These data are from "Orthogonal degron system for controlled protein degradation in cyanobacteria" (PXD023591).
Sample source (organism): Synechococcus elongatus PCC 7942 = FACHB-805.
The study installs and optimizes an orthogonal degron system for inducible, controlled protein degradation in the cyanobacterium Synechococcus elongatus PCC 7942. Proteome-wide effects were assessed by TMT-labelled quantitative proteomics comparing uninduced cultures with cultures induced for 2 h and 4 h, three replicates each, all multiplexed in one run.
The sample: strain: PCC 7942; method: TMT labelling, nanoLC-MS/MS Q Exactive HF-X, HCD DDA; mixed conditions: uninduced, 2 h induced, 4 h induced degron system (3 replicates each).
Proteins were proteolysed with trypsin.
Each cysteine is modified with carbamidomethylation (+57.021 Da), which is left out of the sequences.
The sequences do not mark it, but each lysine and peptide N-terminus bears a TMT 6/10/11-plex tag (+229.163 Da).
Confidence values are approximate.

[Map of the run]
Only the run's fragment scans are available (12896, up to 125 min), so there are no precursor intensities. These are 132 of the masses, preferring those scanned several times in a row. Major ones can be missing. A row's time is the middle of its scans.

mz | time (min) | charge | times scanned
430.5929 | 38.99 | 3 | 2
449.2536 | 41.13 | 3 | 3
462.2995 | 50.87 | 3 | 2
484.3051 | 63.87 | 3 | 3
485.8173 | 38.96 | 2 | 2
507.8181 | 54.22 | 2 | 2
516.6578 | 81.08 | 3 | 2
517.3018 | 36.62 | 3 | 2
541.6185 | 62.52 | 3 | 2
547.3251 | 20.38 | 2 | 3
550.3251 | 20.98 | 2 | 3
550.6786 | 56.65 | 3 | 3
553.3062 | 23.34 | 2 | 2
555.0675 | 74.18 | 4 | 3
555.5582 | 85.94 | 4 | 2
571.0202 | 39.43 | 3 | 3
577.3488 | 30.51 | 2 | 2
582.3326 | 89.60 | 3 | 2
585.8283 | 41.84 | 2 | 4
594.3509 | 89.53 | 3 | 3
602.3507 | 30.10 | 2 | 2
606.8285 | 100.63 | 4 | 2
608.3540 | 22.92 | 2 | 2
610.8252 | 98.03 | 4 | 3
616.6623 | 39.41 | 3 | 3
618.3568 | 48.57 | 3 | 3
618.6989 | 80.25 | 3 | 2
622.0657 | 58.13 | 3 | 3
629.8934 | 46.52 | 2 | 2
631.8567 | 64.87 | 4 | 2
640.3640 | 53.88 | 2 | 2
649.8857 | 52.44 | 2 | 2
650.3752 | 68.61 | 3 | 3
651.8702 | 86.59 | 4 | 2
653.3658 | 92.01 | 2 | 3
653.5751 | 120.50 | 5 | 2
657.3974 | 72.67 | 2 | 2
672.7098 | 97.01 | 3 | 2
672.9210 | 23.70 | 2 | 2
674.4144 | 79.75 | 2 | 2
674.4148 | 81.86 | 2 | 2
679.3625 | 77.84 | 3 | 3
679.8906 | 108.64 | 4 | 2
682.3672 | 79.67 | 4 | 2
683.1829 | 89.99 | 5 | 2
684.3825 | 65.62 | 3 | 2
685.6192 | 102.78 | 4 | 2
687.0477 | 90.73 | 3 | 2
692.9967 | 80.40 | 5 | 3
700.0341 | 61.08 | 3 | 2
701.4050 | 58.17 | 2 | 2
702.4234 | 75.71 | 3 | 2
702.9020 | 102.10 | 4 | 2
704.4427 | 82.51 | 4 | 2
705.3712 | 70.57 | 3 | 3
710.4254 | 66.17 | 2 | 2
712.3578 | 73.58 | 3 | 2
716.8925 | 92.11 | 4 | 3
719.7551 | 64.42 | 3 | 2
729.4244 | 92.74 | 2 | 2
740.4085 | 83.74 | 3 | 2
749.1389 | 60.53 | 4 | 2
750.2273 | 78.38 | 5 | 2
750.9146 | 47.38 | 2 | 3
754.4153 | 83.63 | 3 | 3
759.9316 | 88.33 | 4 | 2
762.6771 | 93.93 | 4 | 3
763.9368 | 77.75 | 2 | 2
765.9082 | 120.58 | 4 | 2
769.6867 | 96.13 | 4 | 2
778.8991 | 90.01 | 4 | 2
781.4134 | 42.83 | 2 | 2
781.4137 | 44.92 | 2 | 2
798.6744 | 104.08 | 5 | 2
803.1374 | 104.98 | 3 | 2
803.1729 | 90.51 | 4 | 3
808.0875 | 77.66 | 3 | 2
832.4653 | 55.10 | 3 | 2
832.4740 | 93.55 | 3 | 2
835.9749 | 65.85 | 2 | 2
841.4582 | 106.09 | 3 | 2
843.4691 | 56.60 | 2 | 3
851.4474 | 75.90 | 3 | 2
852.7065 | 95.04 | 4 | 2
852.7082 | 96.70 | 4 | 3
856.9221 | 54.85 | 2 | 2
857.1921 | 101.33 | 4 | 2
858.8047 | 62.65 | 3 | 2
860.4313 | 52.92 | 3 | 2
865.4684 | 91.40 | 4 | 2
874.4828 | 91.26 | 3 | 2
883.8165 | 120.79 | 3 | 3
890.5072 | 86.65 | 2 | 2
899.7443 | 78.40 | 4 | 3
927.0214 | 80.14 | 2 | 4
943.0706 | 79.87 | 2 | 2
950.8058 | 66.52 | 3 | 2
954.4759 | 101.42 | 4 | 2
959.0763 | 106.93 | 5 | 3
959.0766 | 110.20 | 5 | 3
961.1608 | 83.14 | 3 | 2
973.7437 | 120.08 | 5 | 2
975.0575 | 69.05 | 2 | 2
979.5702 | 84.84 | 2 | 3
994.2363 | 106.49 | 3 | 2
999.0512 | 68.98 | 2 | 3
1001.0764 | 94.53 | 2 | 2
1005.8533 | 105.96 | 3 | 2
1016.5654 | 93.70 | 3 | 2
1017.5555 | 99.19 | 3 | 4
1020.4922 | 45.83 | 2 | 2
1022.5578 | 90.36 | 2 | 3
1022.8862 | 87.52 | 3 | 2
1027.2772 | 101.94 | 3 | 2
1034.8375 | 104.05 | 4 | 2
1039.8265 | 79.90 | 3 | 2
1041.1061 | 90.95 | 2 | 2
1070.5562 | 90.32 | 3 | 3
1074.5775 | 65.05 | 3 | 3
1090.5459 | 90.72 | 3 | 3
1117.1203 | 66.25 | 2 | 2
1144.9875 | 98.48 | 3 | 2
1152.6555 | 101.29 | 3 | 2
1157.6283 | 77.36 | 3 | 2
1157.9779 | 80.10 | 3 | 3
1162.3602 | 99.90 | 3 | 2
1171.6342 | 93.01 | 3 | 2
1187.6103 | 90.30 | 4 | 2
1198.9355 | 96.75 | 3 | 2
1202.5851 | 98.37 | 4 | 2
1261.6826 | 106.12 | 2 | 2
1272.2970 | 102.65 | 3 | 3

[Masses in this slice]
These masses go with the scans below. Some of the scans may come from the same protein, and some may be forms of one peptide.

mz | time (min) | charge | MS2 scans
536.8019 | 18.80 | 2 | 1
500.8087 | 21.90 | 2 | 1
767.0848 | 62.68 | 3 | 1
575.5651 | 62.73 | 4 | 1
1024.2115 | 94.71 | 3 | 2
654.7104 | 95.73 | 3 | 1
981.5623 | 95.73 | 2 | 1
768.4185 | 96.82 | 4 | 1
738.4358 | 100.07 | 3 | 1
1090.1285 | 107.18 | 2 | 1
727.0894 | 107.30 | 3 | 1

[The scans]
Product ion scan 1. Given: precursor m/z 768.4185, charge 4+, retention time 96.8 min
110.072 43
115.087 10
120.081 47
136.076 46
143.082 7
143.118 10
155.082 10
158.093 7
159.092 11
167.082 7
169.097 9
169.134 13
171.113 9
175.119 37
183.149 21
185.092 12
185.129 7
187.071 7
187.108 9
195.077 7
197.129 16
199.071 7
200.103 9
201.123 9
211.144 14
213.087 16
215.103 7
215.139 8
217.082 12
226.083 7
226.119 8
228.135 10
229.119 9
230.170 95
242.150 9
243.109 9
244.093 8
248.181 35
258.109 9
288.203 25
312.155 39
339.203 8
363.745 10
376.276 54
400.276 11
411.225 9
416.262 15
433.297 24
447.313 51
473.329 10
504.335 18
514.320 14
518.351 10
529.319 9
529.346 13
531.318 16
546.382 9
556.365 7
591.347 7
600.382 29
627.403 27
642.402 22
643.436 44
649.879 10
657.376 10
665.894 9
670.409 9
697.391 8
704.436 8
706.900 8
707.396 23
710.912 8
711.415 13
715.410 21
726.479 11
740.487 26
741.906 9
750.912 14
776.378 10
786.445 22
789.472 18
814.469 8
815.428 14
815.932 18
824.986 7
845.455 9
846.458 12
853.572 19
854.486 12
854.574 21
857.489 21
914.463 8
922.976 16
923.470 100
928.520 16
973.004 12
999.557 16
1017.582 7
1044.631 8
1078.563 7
Interpreted peaks: 158.093 [y1-NH3], 175.119 [y1], 230.170 [whole tag], 288.203 [y2], 416.262 [y4], 529.346 [y5], 600.382 [y6], 706.900 [b10++], 715.410 [y7], 741.906 [b11-NH3++], 786.445 [y8], 857.489 [y9], 914.463 [b14-NH3++], 922.976 [b14++], 928.520 [y10], 999.557 [y11]
Candidate sequences:
* TILLDRLENDSETDVQAAAADALGALR	high
Likely also present: EVAIFLDTVAGESVPLGK [z=3] - 376.276 [y1], 433.297 [y2], 529.319 [b3], 546.382 [y3], 642.402 [b4], 643.436 [y4], 789.472 [b5], 1017.582 [b7]

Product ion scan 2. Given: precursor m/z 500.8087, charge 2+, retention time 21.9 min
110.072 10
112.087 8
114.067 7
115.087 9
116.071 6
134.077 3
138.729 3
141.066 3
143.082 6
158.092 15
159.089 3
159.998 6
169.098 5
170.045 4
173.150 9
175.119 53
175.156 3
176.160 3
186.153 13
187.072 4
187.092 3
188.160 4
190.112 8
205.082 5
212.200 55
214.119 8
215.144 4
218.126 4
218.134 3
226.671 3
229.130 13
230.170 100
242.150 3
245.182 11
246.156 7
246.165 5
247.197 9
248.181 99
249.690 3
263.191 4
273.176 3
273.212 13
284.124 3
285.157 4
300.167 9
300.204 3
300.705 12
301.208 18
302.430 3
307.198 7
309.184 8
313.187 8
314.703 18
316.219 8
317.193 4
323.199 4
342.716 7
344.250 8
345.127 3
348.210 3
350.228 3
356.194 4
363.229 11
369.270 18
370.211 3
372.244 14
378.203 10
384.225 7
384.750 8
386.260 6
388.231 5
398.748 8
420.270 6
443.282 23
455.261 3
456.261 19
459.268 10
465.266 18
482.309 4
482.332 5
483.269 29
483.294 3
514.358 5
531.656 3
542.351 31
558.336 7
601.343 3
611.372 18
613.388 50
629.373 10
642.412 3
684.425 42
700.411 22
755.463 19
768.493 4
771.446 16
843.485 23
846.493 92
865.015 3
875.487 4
Interpreted peaks: 112.087 [immonium R-NH3], 158.092 [y1-NH3], 175.119 [y1], 214.119 [internal AAA], 229.130 [y2-NH3], 230.170 [whole tag], 242.150 [internal AAV], 246.156 [y2], 273.212 [a1], 285.157 [internal AAAA], 300.167 [y3-NH3], 301.208 [b1], 313.187 [internal AAVA], 317.193 [y3], 344.250 [a2], 372.244 [b2], 388.231 [y4], 443.282 [b3], 459.268 [y5], 514.358 [a4], 542.351 [b4], 558.336 [y6], 613.388 [b5], 629.373 [y7], 684.425 [b6], 700.411 [y8], 755.463 [b7]
Candidate sequences:
* AAAVAAAAR	very high

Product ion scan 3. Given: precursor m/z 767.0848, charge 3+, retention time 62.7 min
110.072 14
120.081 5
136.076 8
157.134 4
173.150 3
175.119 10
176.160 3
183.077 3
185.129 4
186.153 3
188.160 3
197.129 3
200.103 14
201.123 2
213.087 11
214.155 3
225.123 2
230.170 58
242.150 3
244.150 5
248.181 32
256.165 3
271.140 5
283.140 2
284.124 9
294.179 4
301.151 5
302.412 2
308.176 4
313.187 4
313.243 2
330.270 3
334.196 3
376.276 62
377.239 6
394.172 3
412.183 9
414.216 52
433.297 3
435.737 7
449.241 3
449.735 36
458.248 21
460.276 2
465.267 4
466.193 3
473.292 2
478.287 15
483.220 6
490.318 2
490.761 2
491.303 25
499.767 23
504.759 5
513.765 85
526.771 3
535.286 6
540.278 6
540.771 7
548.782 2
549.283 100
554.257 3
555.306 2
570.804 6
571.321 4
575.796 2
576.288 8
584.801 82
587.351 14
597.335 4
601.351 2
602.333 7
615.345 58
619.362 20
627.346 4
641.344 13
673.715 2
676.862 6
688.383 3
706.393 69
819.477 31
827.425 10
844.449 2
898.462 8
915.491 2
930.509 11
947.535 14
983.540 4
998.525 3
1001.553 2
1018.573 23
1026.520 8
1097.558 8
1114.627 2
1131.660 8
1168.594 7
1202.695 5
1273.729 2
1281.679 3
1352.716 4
Interpreted peaks: 110.072 [immonium H], 120.081 [immonium F], 157.134 [internal AL-CO], 185.129 [internal AL], 200.103 [internal AQ], 201.123 [internal LS], 213.087 [internal PD], 214.155 [internal QL-CO], 230.170 [whole tag], 242.150 [internal QL], 256.165 [internal AAL], 271.140 [internal AQA], 284.124 [internal PDA], 308.176 [b3++], 313.187 [internal LAQ], 376.276 [y1], 377.239 [b1], 412.183 [internal PDAQ], 414.216 [b5++], 449.735 [b6++], 460.276 [b2-H2O], 465.267 [y6-H2O++], 473.292 [y2-H2O], 478.287 [b2], 483.220 [internal PDAQA], 491.303 [y2], 504.759 [b7-H2O++], 513.765 [b7++], 540.278 [b8-H2O++], 540.771 [b8-NH3++], 549.283 [b8++], 554.257 [internal PDAQAA], 575.796 [b9-H2O++], 576.288 [b9-NH3++], 584.801 [b9++], 587.351 [a3], 597.335 [b3-H2O], 601.351 [y3-H2O], 602.333 [y3-NH3], 615.345 [b3], 619.362 [y3], 641.344 [b10++], 676.862 [b11++], 688.383 [y4-H2O], 706.393 [y4], 819.477 [y5], 827.425 [b5], 898.462 [b6], 930.509 [y6-NH3], 947.535 [y6], 998.525 [a7], 1001.553 [y7-NH3], 1018.573 [y7], 1026.520 [b7], 1097.558 [b8], 1114.627 [y8-NH3], 1131.660 [y8], 1168.594 [b9], 1202.695 [y9], 1273.729 [y10], 1281.679 [b10], 1352.716 [b11]
Candidate sequences:
* FTHPDAQAALAQLSQDK	very high

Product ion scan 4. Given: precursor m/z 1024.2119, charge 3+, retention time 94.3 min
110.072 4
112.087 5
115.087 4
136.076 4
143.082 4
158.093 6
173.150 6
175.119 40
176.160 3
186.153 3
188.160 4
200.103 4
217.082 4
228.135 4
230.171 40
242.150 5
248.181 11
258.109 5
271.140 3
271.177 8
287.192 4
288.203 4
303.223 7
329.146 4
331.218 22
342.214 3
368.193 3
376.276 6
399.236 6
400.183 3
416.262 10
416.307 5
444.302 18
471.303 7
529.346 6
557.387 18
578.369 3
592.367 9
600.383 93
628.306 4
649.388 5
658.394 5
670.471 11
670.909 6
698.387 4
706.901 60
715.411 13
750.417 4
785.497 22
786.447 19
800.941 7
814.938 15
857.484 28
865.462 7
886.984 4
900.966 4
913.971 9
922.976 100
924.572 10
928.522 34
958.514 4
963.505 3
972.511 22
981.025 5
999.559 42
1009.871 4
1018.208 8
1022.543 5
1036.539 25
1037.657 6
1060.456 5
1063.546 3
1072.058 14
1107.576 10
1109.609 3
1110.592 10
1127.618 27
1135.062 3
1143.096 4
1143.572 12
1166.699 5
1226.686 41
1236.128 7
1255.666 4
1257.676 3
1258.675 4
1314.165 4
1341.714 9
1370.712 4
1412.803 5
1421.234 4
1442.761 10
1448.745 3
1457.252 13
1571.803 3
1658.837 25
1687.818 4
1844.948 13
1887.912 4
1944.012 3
Same neutral mass as scan 1, in a different charge state, but 2 min earlier. Recurring here: that scan's y4, y5, y6, y7, y8, y9, y10 and y11.
Interpreted peaks: 112.087 [immonium R-NH3], 115.087 [internal AA-CO], 143.082 [internal AA], 158.093 [y1-NH3], 175.119 [y1], 200.103 [internal QA], 217.082 [internal SE], 228.135 [internal VQ], 230.171 [whole tag], 242.150 [internal ALG], 258.109 [internal AAD], 271.140 [internal QAA], 271.177 [y2-NH3], 288.203 [y2], 303.223 [a1], 329.146 [internal AAAD], 331.218 [b1], 342.214 [y3-NH3], 399.236 [y4-NH3], 416.262 [y4], 416.307 [a2], 444.302 [b2], 471.303 [b6++], 529.346 [y5], 557.387 [b3], 592.367 [b8++], 600.383 [y6], 649.388 [b9++], 670.471 [b4], 698.387 [y7-NH3], 706.901 [b10++], 715.411 [y7], 750.417 [b11++], 785.497 [b5], 786.447 [y8], 814.938 [b12++], 857.484 [y9], 865.462 [b13++], 913.971 [b14-H2O++], 922.976 [b14++], 924.572 [b6-NH3], 928.522 [y10], 963.505 [b15-H2O++], 972.511 [b15++], 999.559 [y11], 1018.208 [precursor-H2O+++], 1036.539 [b16++], 1037.657 [b7-NH3], 1063.546 [b17-NH3++], 1072.058 [b17++], 1107.576 [b18++], 1109.609 [y12-H2O], 1110.592 [y12-NH3], 1127.618 [y12], 1135.062 [y22-NH3++], 1143.096 [b19++], 1143.572 [y22++], 1166.699 [b8-NH3], 1226.686 [y13], 1236.128 [b21++], 1314.165 [y25++], 1341.714 [y14], 1370.712 [y26++], 1412.803 [b10], 1442.761 [y15], 1571.803 [y16], 1658.837 [y17], 1844.948 [b14], 1887.912 [y19], 1944.012 [b15]
Candidate sequences:
* TILLDRLENDSETDVQAAAADALGALR	very high

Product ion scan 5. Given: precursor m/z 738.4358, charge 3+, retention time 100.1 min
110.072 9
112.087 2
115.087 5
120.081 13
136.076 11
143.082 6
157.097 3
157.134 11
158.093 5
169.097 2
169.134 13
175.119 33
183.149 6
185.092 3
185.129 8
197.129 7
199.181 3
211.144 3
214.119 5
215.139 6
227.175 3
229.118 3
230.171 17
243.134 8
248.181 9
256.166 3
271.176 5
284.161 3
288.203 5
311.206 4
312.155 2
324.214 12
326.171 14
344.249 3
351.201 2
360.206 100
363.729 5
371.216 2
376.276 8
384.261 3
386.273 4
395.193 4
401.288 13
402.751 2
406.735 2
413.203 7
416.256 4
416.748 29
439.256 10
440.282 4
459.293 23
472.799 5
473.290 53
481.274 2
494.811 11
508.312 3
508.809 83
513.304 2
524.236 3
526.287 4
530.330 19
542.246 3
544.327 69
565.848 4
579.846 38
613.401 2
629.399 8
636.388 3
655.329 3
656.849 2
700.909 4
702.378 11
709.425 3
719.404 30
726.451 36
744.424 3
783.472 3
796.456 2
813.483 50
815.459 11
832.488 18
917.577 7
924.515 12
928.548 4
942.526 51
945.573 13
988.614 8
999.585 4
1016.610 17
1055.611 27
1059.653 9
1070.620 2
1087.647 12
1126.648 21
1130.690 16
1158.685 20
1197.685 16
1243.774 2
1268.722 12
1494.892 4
Interpreted peaks: 112.087 [immonium R-NH3], 115.087 [internal AA-CO], 120.081 [immonium F], 143.082 [internal AA], 157.097 [internal SP-CO], 157.134 [internal LA-CO], 158.093 [y1-NH3], 169.134 [internal PV-CO], 175.119 [y1], 185.092 [internal SP], 185.129 [internal LA], 197.129 [internal PV], 199.181 [internal LL-CO], 214.119 [internal AAA], 215.139 [internal IE-CO], 227.175 [internal LL], 229.118 [internal DL], 230.171 [whole tag], 243.134 [internal IE], 256.166 [internal LAA], 271.176 [y2-NH3], 284.161 [internal SPV], 288.203 [y2], 326.171 [internal PVE], 351.201 [b4-H2O++], 360.206 [b4++], 363.729 [y6++], 384.261 [y3-NH3], 386.273 [b1], 401.288 [y3], 413.203 [internal ESPV], 416.748 [b5++], 439.256 [internal PVEL], 440.282 [b2-NH3], 473.290 [b6++], 508.809 [b7++], 513.304 [y4-NH3], 530.330 [y4], 544.327 [b8++], 579.846 [b9++], 629.399 [y5], 636.388 [b10++], 700.909 [b11++], 702.378 [b4-NH3], 709.425 [y6-NH3], 719.404 [b4], 726.451 [y6], 744.424 [b12++], 796.456 [y7-NH3], 813.483 [y7], 815.459 [b5-NH3], 832.488 [b5], 917.577 [a6], 924.515 [y8-H2O], 928.548 [b6-NH3], 942.526 [y8], 945.573 [b6], 988.614 [a7], 999.585 [b7-NH3], 1016.610 [b7], 1055.611 [y9], 1059.653 [a8], 1070.620 [b8-NH3], 1087.647 [b8], 1126.648 [y10], 1130.690 [a9], 1158.685 [b9], 1197.685 [y11], 1268.722 [y12], 1494.892 [y14]
Candidate sequences:
* RAFDLLAAAIESPVELIR	very high

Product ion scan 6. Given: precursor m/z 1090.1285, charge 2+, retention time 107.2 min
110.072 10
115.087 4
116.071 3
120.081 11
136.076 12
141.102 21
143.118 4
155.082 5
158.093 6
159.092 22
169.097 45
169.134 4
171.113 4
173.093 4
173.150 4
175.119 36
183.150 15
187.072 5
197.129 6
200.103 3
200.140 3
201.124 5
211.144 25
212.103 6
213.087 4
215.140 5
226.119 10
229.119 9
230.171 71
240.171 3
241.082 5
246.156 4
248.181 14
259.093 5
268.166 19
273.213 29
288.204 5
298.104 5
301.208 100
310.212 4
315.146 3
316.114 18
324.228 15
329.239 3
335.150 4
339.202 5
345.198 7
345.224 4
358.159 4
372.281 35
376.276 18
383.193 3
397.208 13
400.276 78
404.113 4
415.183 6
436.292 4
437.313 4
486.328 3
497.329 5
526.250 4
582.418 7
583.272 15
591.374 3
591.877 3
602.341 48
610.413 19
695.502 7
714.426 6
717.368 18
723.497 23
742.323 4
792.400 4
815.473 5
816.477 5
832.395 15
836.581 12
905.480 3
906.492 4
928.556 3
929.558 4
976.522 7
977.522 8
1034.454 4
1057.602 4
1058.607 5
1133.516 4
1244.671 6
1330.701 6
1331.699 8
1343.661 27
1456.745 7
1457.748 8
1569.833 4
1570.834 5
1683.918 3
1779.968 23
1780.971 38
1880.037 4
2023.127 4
Interpreted peaks: 158.093 [y1-NH3], 159.092 [immonium W], 169.134 [internal VP-CO], 175.119 [y1], 183.150 [internal PL-CO], 197.129 [internal VP], 211.144 [internal PL], 230.171 [whole tag], 273.213 [a1], 288.204 [y2], 301.208 [b1], 310.212 [internal VPL], 315.146 [internal WQ], 324.228 [internal PLL], 372.281 [a2], 400.276 [b2], 437.313 [internal PLLL], 497.329 [b3], 582.418 [a4], 602.341 [y4], 610.413 [b4], 695.502 [a5], 717.368 [y5], 723.497 [b5], 832.395 [y6], 836.581 [b6], 1034.454 [y8], 1133.516 [y9], 1343.661 [y11], 1456.745 [y12], 1457.748 [y12 M+1], 1569.833 [y13], 1570.834 [y13 M+1], 1779.968 [y15], 1780.971 [y15 M+1]
Candidate sequences:
* AVPLLLPLVSDDDWQIR	very high

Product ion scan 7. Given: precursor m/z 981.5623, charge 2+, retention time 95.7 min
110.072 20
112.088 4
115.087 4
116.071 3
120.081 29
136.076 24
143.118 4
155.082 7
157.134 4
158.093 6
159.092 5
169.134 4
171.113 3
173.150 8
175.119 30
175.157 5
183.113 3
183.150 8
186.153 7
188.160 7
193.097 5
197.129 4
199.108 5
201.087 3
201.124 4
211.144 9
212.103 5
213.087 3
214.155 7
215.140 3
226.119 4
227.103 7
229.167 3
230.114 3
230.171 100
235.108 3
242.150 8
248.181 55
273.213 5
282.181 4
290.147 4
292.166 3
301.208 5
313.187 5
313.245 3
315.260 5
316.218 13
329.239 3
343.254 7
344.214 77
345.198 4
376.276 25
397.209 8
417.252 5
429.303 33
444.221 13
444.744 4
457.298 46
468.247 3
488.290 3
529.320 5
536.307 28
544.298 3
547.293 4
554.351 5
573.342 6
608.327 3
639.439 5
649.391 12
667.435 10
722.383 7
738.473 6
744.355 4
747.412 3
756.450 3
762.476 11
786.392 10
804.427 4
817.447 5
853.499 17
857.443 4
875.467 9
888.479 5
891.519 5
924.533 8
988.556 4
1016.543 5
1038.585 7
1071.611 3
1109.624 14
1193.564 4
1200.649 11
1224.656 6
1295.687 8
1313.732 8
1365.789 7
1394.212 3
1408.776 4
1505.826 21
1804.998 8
Interpreted peaks: 120.081 [immonium F], 183.150 [internal LP-CO], 211.144 [internal LP], 230.171 [whole tag], 282.181 [internal PLA], 316.218 [a1], 344.214 [b1], 376.276 [y1], 397.209 [internal PLAD], 429.303 [a2], 457.298 [b2], 468.247 [internal PLADA], 536.307 [y2], 554.351 [b3], 639.439 [a4], 649.391 [y3], 667.435 [b4], 738.473 [b5], 762.476 [y4], 853.499 [b6], 891.519 [y5], 924.533 [b7], 1038.585 [y6], 1071.611 [b8], 1109.624 [y7], 1200.649 [b9], 1224.656 [y8], 1295.687 [y9], 1313.732 [b10], 1408.776 [y10], 1505.826 [y11]
Candidate sequences:
* NLPLADAFELICK	very high

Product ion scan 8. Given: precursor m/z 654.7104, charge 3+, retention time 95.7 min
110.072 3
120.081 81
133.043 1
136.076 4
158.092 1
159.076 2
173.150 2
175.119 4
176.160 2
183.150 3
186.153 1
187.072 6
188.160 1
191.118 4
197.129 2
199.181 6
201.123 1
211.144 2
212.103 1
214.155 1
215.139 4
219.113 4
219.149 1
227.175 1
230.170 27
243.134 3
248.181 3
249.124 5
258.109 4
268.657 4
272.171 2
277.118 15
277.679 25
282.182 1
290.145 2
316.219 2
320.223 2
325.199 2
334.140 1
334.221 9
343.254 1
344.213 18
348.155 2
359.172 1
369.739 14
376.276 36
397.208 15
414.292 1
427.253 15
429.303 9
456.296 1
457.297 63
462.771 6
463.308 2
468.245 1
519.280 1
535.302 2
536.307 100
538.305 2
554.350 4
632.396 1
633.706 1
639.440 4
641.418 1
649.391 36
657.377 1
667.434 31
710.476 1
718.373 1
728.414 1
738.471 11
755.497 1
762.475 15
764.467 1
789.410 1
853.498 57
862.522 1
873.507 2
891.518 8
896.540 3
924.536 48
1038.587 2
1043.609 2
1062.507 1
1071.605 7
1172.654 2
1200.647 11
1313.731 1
The same neutral mass as scan 7, at another charge and at about the same time. Recurring here: scan 7's b9, b10, y1, y2, y3, y4, y5 and y6.
Interpreted peaks: 120.081 [immonium F], 133.043 [immonium C(cam)], 159.076 [internal AD-CO], 183.150 [internal LP-CO], 187.072 [internal AD], 191.118 [internal AF-CO], 199.181 [internal LI-CO], 211.144 [internal LP], 215.139 [internal EL-CO], 219.113 [internal AF], 227.175 [internal LI], 230.170 [whole tag], 243.134 [internal EL], 249.124 [internal FE-CO], 258.109 [internal ADA], 268.657 [y2++], 277.118 [internal FE], 282.182 [internal PLA], 316.219 [a1], 325.199 [y3++], 334.140 [internal DAF], 344.213 [b1], 348.155 [internal AFE], 376.276 [y1], 397.208 [internal PLAD], 429.303 [a2], 457.297 [b2], 468.245 [internal PLADA], 519.280 [y2-NH3], 536.307 [y2], 554.350 [b3], 639.440 [a4], 649.391 [y3], 667.434 [b4], 710.476 [a5], 738.471 [b5], 762.475 [y4], 853.498 [b6], 873.507 [y5-H2O], 891.518 [y5], 896.540 [a7], 924.536 [b7], 1038.587 [y6], 1043.609 [a8], 1071.605 [b8], 1172.654 [a9], 1200.647 [b9], 1313.731 [b10]
Candidate sequences:
* NLPLADAFELICK	very high

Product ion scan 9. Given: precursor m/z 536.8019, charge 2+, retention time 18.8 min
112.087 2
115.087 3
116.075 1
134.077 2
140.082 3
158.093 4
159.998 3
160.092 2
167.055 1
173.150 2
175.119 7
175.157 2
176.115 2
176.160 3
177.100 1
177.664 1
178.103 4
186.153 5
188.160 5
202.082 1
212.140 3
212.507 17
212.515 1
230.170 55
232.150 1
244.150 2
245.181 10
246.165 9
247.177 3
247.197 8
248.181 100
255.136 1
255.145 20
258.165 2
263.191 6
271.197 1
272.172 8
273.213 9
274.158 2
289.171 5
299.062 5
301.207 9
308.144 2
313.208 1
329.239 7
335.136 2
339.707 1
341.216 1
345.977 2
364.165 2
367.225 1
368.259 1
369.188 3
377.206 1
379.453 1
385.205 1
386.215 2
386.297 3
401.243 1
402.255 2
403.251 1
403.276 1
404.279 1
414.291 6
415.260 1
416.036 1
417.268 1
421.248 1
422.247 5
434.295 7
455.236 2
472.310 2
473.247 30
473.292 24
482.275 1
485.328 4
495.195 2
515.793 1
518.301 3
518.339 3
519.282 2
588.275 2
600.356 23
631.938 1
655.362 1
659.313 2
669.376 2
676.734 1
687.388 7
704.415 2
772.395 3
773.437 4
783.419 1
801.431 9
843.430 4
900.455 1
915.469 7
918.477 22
Interpreted peaks: 112.087 [immonium R-NH3], 158.093 [y1-NH3], 175.119 [y1], 230.170 [whole tag], 255.145 [y2-NH3], 272.172 [y2], 273.213 [a1], 301.207 [b1], 369.188 [y3-NH3], 386.215 [y3], 386.297 [a2], 414.291 [b2], 455.236 [y4-H2O], 473.247 [y4], 485.328 [b3], 588.275 [y5], 600.356 [b4], 659.313 [y6], 669.376 [b5-H2O], 687.388 [b5], 772.395 [y7], 773.437 [a6], 783.419 [b6-H2O], 801.431 [b6]
Candidate sequences:
* AIADSNPR	very high

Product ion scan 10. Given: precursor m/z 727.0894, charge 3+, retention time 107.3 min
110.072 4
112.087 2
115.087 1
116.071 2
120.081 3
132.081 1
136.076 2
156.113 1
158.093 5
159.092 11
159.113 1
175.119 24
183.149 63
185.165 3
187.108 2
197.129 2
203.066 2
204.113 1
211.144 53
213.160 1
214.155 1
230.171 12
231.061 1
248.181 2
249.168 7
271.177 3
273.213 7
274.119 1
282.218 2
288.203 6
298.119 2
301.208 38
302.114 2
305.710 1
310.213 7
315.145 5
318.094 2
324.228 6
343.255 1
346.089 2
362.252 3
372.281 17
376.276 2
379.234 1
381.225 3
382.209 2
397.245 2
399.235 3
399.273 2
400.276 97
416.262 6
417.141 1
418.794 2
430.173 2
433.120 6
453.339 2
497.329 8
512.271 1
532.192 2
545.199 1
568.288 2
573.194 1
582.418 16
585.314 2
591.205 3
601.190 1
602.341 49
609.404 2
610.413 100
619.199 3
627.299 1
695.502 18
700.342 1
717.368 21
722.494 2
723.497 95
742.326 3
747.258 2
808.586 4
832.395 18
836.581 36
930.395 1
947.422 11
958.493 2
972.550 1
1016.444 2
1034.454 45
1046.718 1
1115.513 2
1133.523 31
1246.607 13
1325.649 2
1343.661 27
The same neutral mass as scan 6, in a different charge state and at about the same time. Shared peaks include scan 6's y1, y2, y4, y5, y6, y8, y9 and y11.
Interpreted peaks: 112.087 [immonium R-NH3], 158.093 [y1-NH3], 159.092 [immonium W], 159.113 [internal VS-CO], 175.119 [y1], 183.149 [internal PL-CO], 185.165 [internal LV-CO], 187.108 [internal VS], 197.129 [internal VP], 203.066 [internal SD], 211.144 [internal PL], 213.160 [internal LV], 230.171 [whole tag], 231.061 [internal DD], 271.177 [y2-NH3], 273.213 [a1], 274.119 [internal DW-CO], 288.203 [y2], 301.208 [b1], 302.114 [internal DW], 310.213 [internal VPL], 315.145 [internal WQ], 318.094 [internal SDD], 324.228 [internal PLL], 346.089 [internal DDD], 372.281 [a2], 397.245 [internal PLVS], 399.235 [y3-NH3], 400.276 [b2], 416.262 [y3], 417.141 [internal DDW], 430.173 [internal DWQ], 433.120 [internal SDDD], 497.329 [b3], 512.271 [internal PLVSD], 545.199 [internal DDWQ], 582.418 [a4], 585.314 [y4-NH3], 602.341 [y4], 610.413 [b4], 627.299 [internal PLVSDD], 695.502 [a5], 700.342 [y5-NH3], 717.368 [y5], 723.497 [b5], 808.586 [a6], 832.395 [y6], 836.581 [b6], 930.395 [y7-NH3], 947.422 [y7], 1016.444 [y8-H2O], 1034.454 [y8], 1046.718 [b8], 1115.513 [y9-H2O], 1133.523 [y9], 1246.607 [y10], 1325.649 [y11-H2O], 1343.661 [y11]
Candidate sequences:
* AVPLLLPLVSDDDWQIR	high

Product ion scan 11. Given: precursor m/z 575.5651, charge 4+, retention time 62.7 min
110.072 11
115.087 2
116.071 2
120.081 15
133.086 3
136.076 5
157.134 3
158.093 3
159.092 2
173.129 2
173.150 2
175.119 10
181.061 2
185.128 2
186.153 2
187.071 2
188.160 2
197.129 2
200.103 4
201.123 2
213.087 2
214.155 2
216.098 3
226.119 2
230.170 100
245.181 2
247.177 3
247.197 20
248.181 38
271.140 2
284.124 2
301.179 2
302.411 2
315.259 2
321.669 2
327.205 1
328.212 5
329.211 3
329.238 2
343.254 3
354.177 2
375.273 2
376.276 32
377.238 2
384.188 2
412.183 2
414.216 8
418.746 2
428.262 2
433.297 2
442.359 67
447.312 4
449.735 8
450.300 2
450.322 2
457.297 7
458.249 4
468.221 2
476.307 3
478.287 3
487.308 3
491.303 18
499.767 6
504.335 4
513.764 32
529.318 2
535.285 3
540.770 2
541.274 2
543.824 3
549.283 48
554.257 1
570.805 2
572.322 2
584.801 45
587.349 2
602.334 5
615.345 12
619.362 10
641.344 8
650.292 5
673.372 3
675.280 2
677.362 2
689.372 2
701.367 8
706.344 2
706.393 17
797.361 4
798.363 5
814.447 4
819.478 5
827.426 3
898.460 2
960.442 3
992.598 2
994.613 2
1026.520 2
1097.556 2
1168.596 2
Same neutral mass as scan 3, in a different charge state and at about the same time. The peaks in common include that scan's b9, b9++, b10++, y1, y2, y3, y4 and y5.
Interpreted peaks: 110.072 [immonium H], 120.081 [immonium F], 157.134 [internal AL-CO], 173.129 [internal LS-CO], 185.128 [internal AL], 187.071 [internal DA], 200.103 [internal AQ], 201.123 [internal LS], 213.087 [internal PD], 216.098 [internal SQ], 230.170 [whole tag], 271.140 [internal AQA], 284.124 [internal PDA], 301.179 [y3-H2O++], 327.205 [internal AALA], 376.276 [y1], 377.238 [b1], 412.183 [internal PDAQ], 414.216 [b5++], 449.735 [b6++], 478.287 [b2], 491.303 [y2], 513.764 [b7++], 540.770 [b8-NH3++], 541.274 [b8-NH3++ M+1], 549.283 [b8++], 554.257 [internal PDAQAA], 584.801 [b9++], 587.349 [a3], 602.334 [y3-NH3], 615.345 [b3], 619.362 [y3], 641.344 [b10++], 689.372 [y4-NH3], 706.393 [y4], 819.478 [y5], 827.426 [b5], 898.460 [b6], 1026.520 [b7], 1097.556 [b8], 1168.596 [b9]
Candidate sequences:
* FTHPDAQAALAQLSQDK	very high

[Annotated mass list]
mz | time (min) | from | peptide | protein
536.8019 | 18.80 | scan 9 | AIADSNPR | nblB
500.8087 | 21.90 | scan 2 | AAAVAAAAR | nblB
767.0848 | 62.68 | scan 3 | FTHPDAQAALAQLSQDK | nblB
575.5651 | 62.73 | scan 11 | FTHPDAQAALAQLSQDK | nblB
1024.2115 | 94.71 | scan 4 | TILLDRLENDSETDVQAAAADALGALR | nblB
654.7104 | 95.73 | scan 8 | NLPLADAFELICK | nblB
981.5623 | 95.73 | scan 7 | NLPLADAFELICK | nblB
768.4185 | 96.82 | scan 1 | TILLDRLENDSETDVQAAAADALGALR | nblB
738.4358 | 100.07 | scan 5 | RAFDLLAAAIESPVELIR | nblB
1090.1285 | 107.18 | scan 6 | AVPLLLPLVSDDDWQIR | nblB
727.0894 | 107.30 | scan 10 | AVPLLLPLVSDDDWQIR | nblB

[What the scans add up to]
- Scans 1, 2, 3, 4, 5, 6, 7, 8, 9, 10 and 11: 7 peptides of PBS lyase HEAT-like repeat (nblB, Q9Z3G5). These scans cover residues 27-47, 69-95, 130-147, 162-178 and 188-213 of its 219 residues.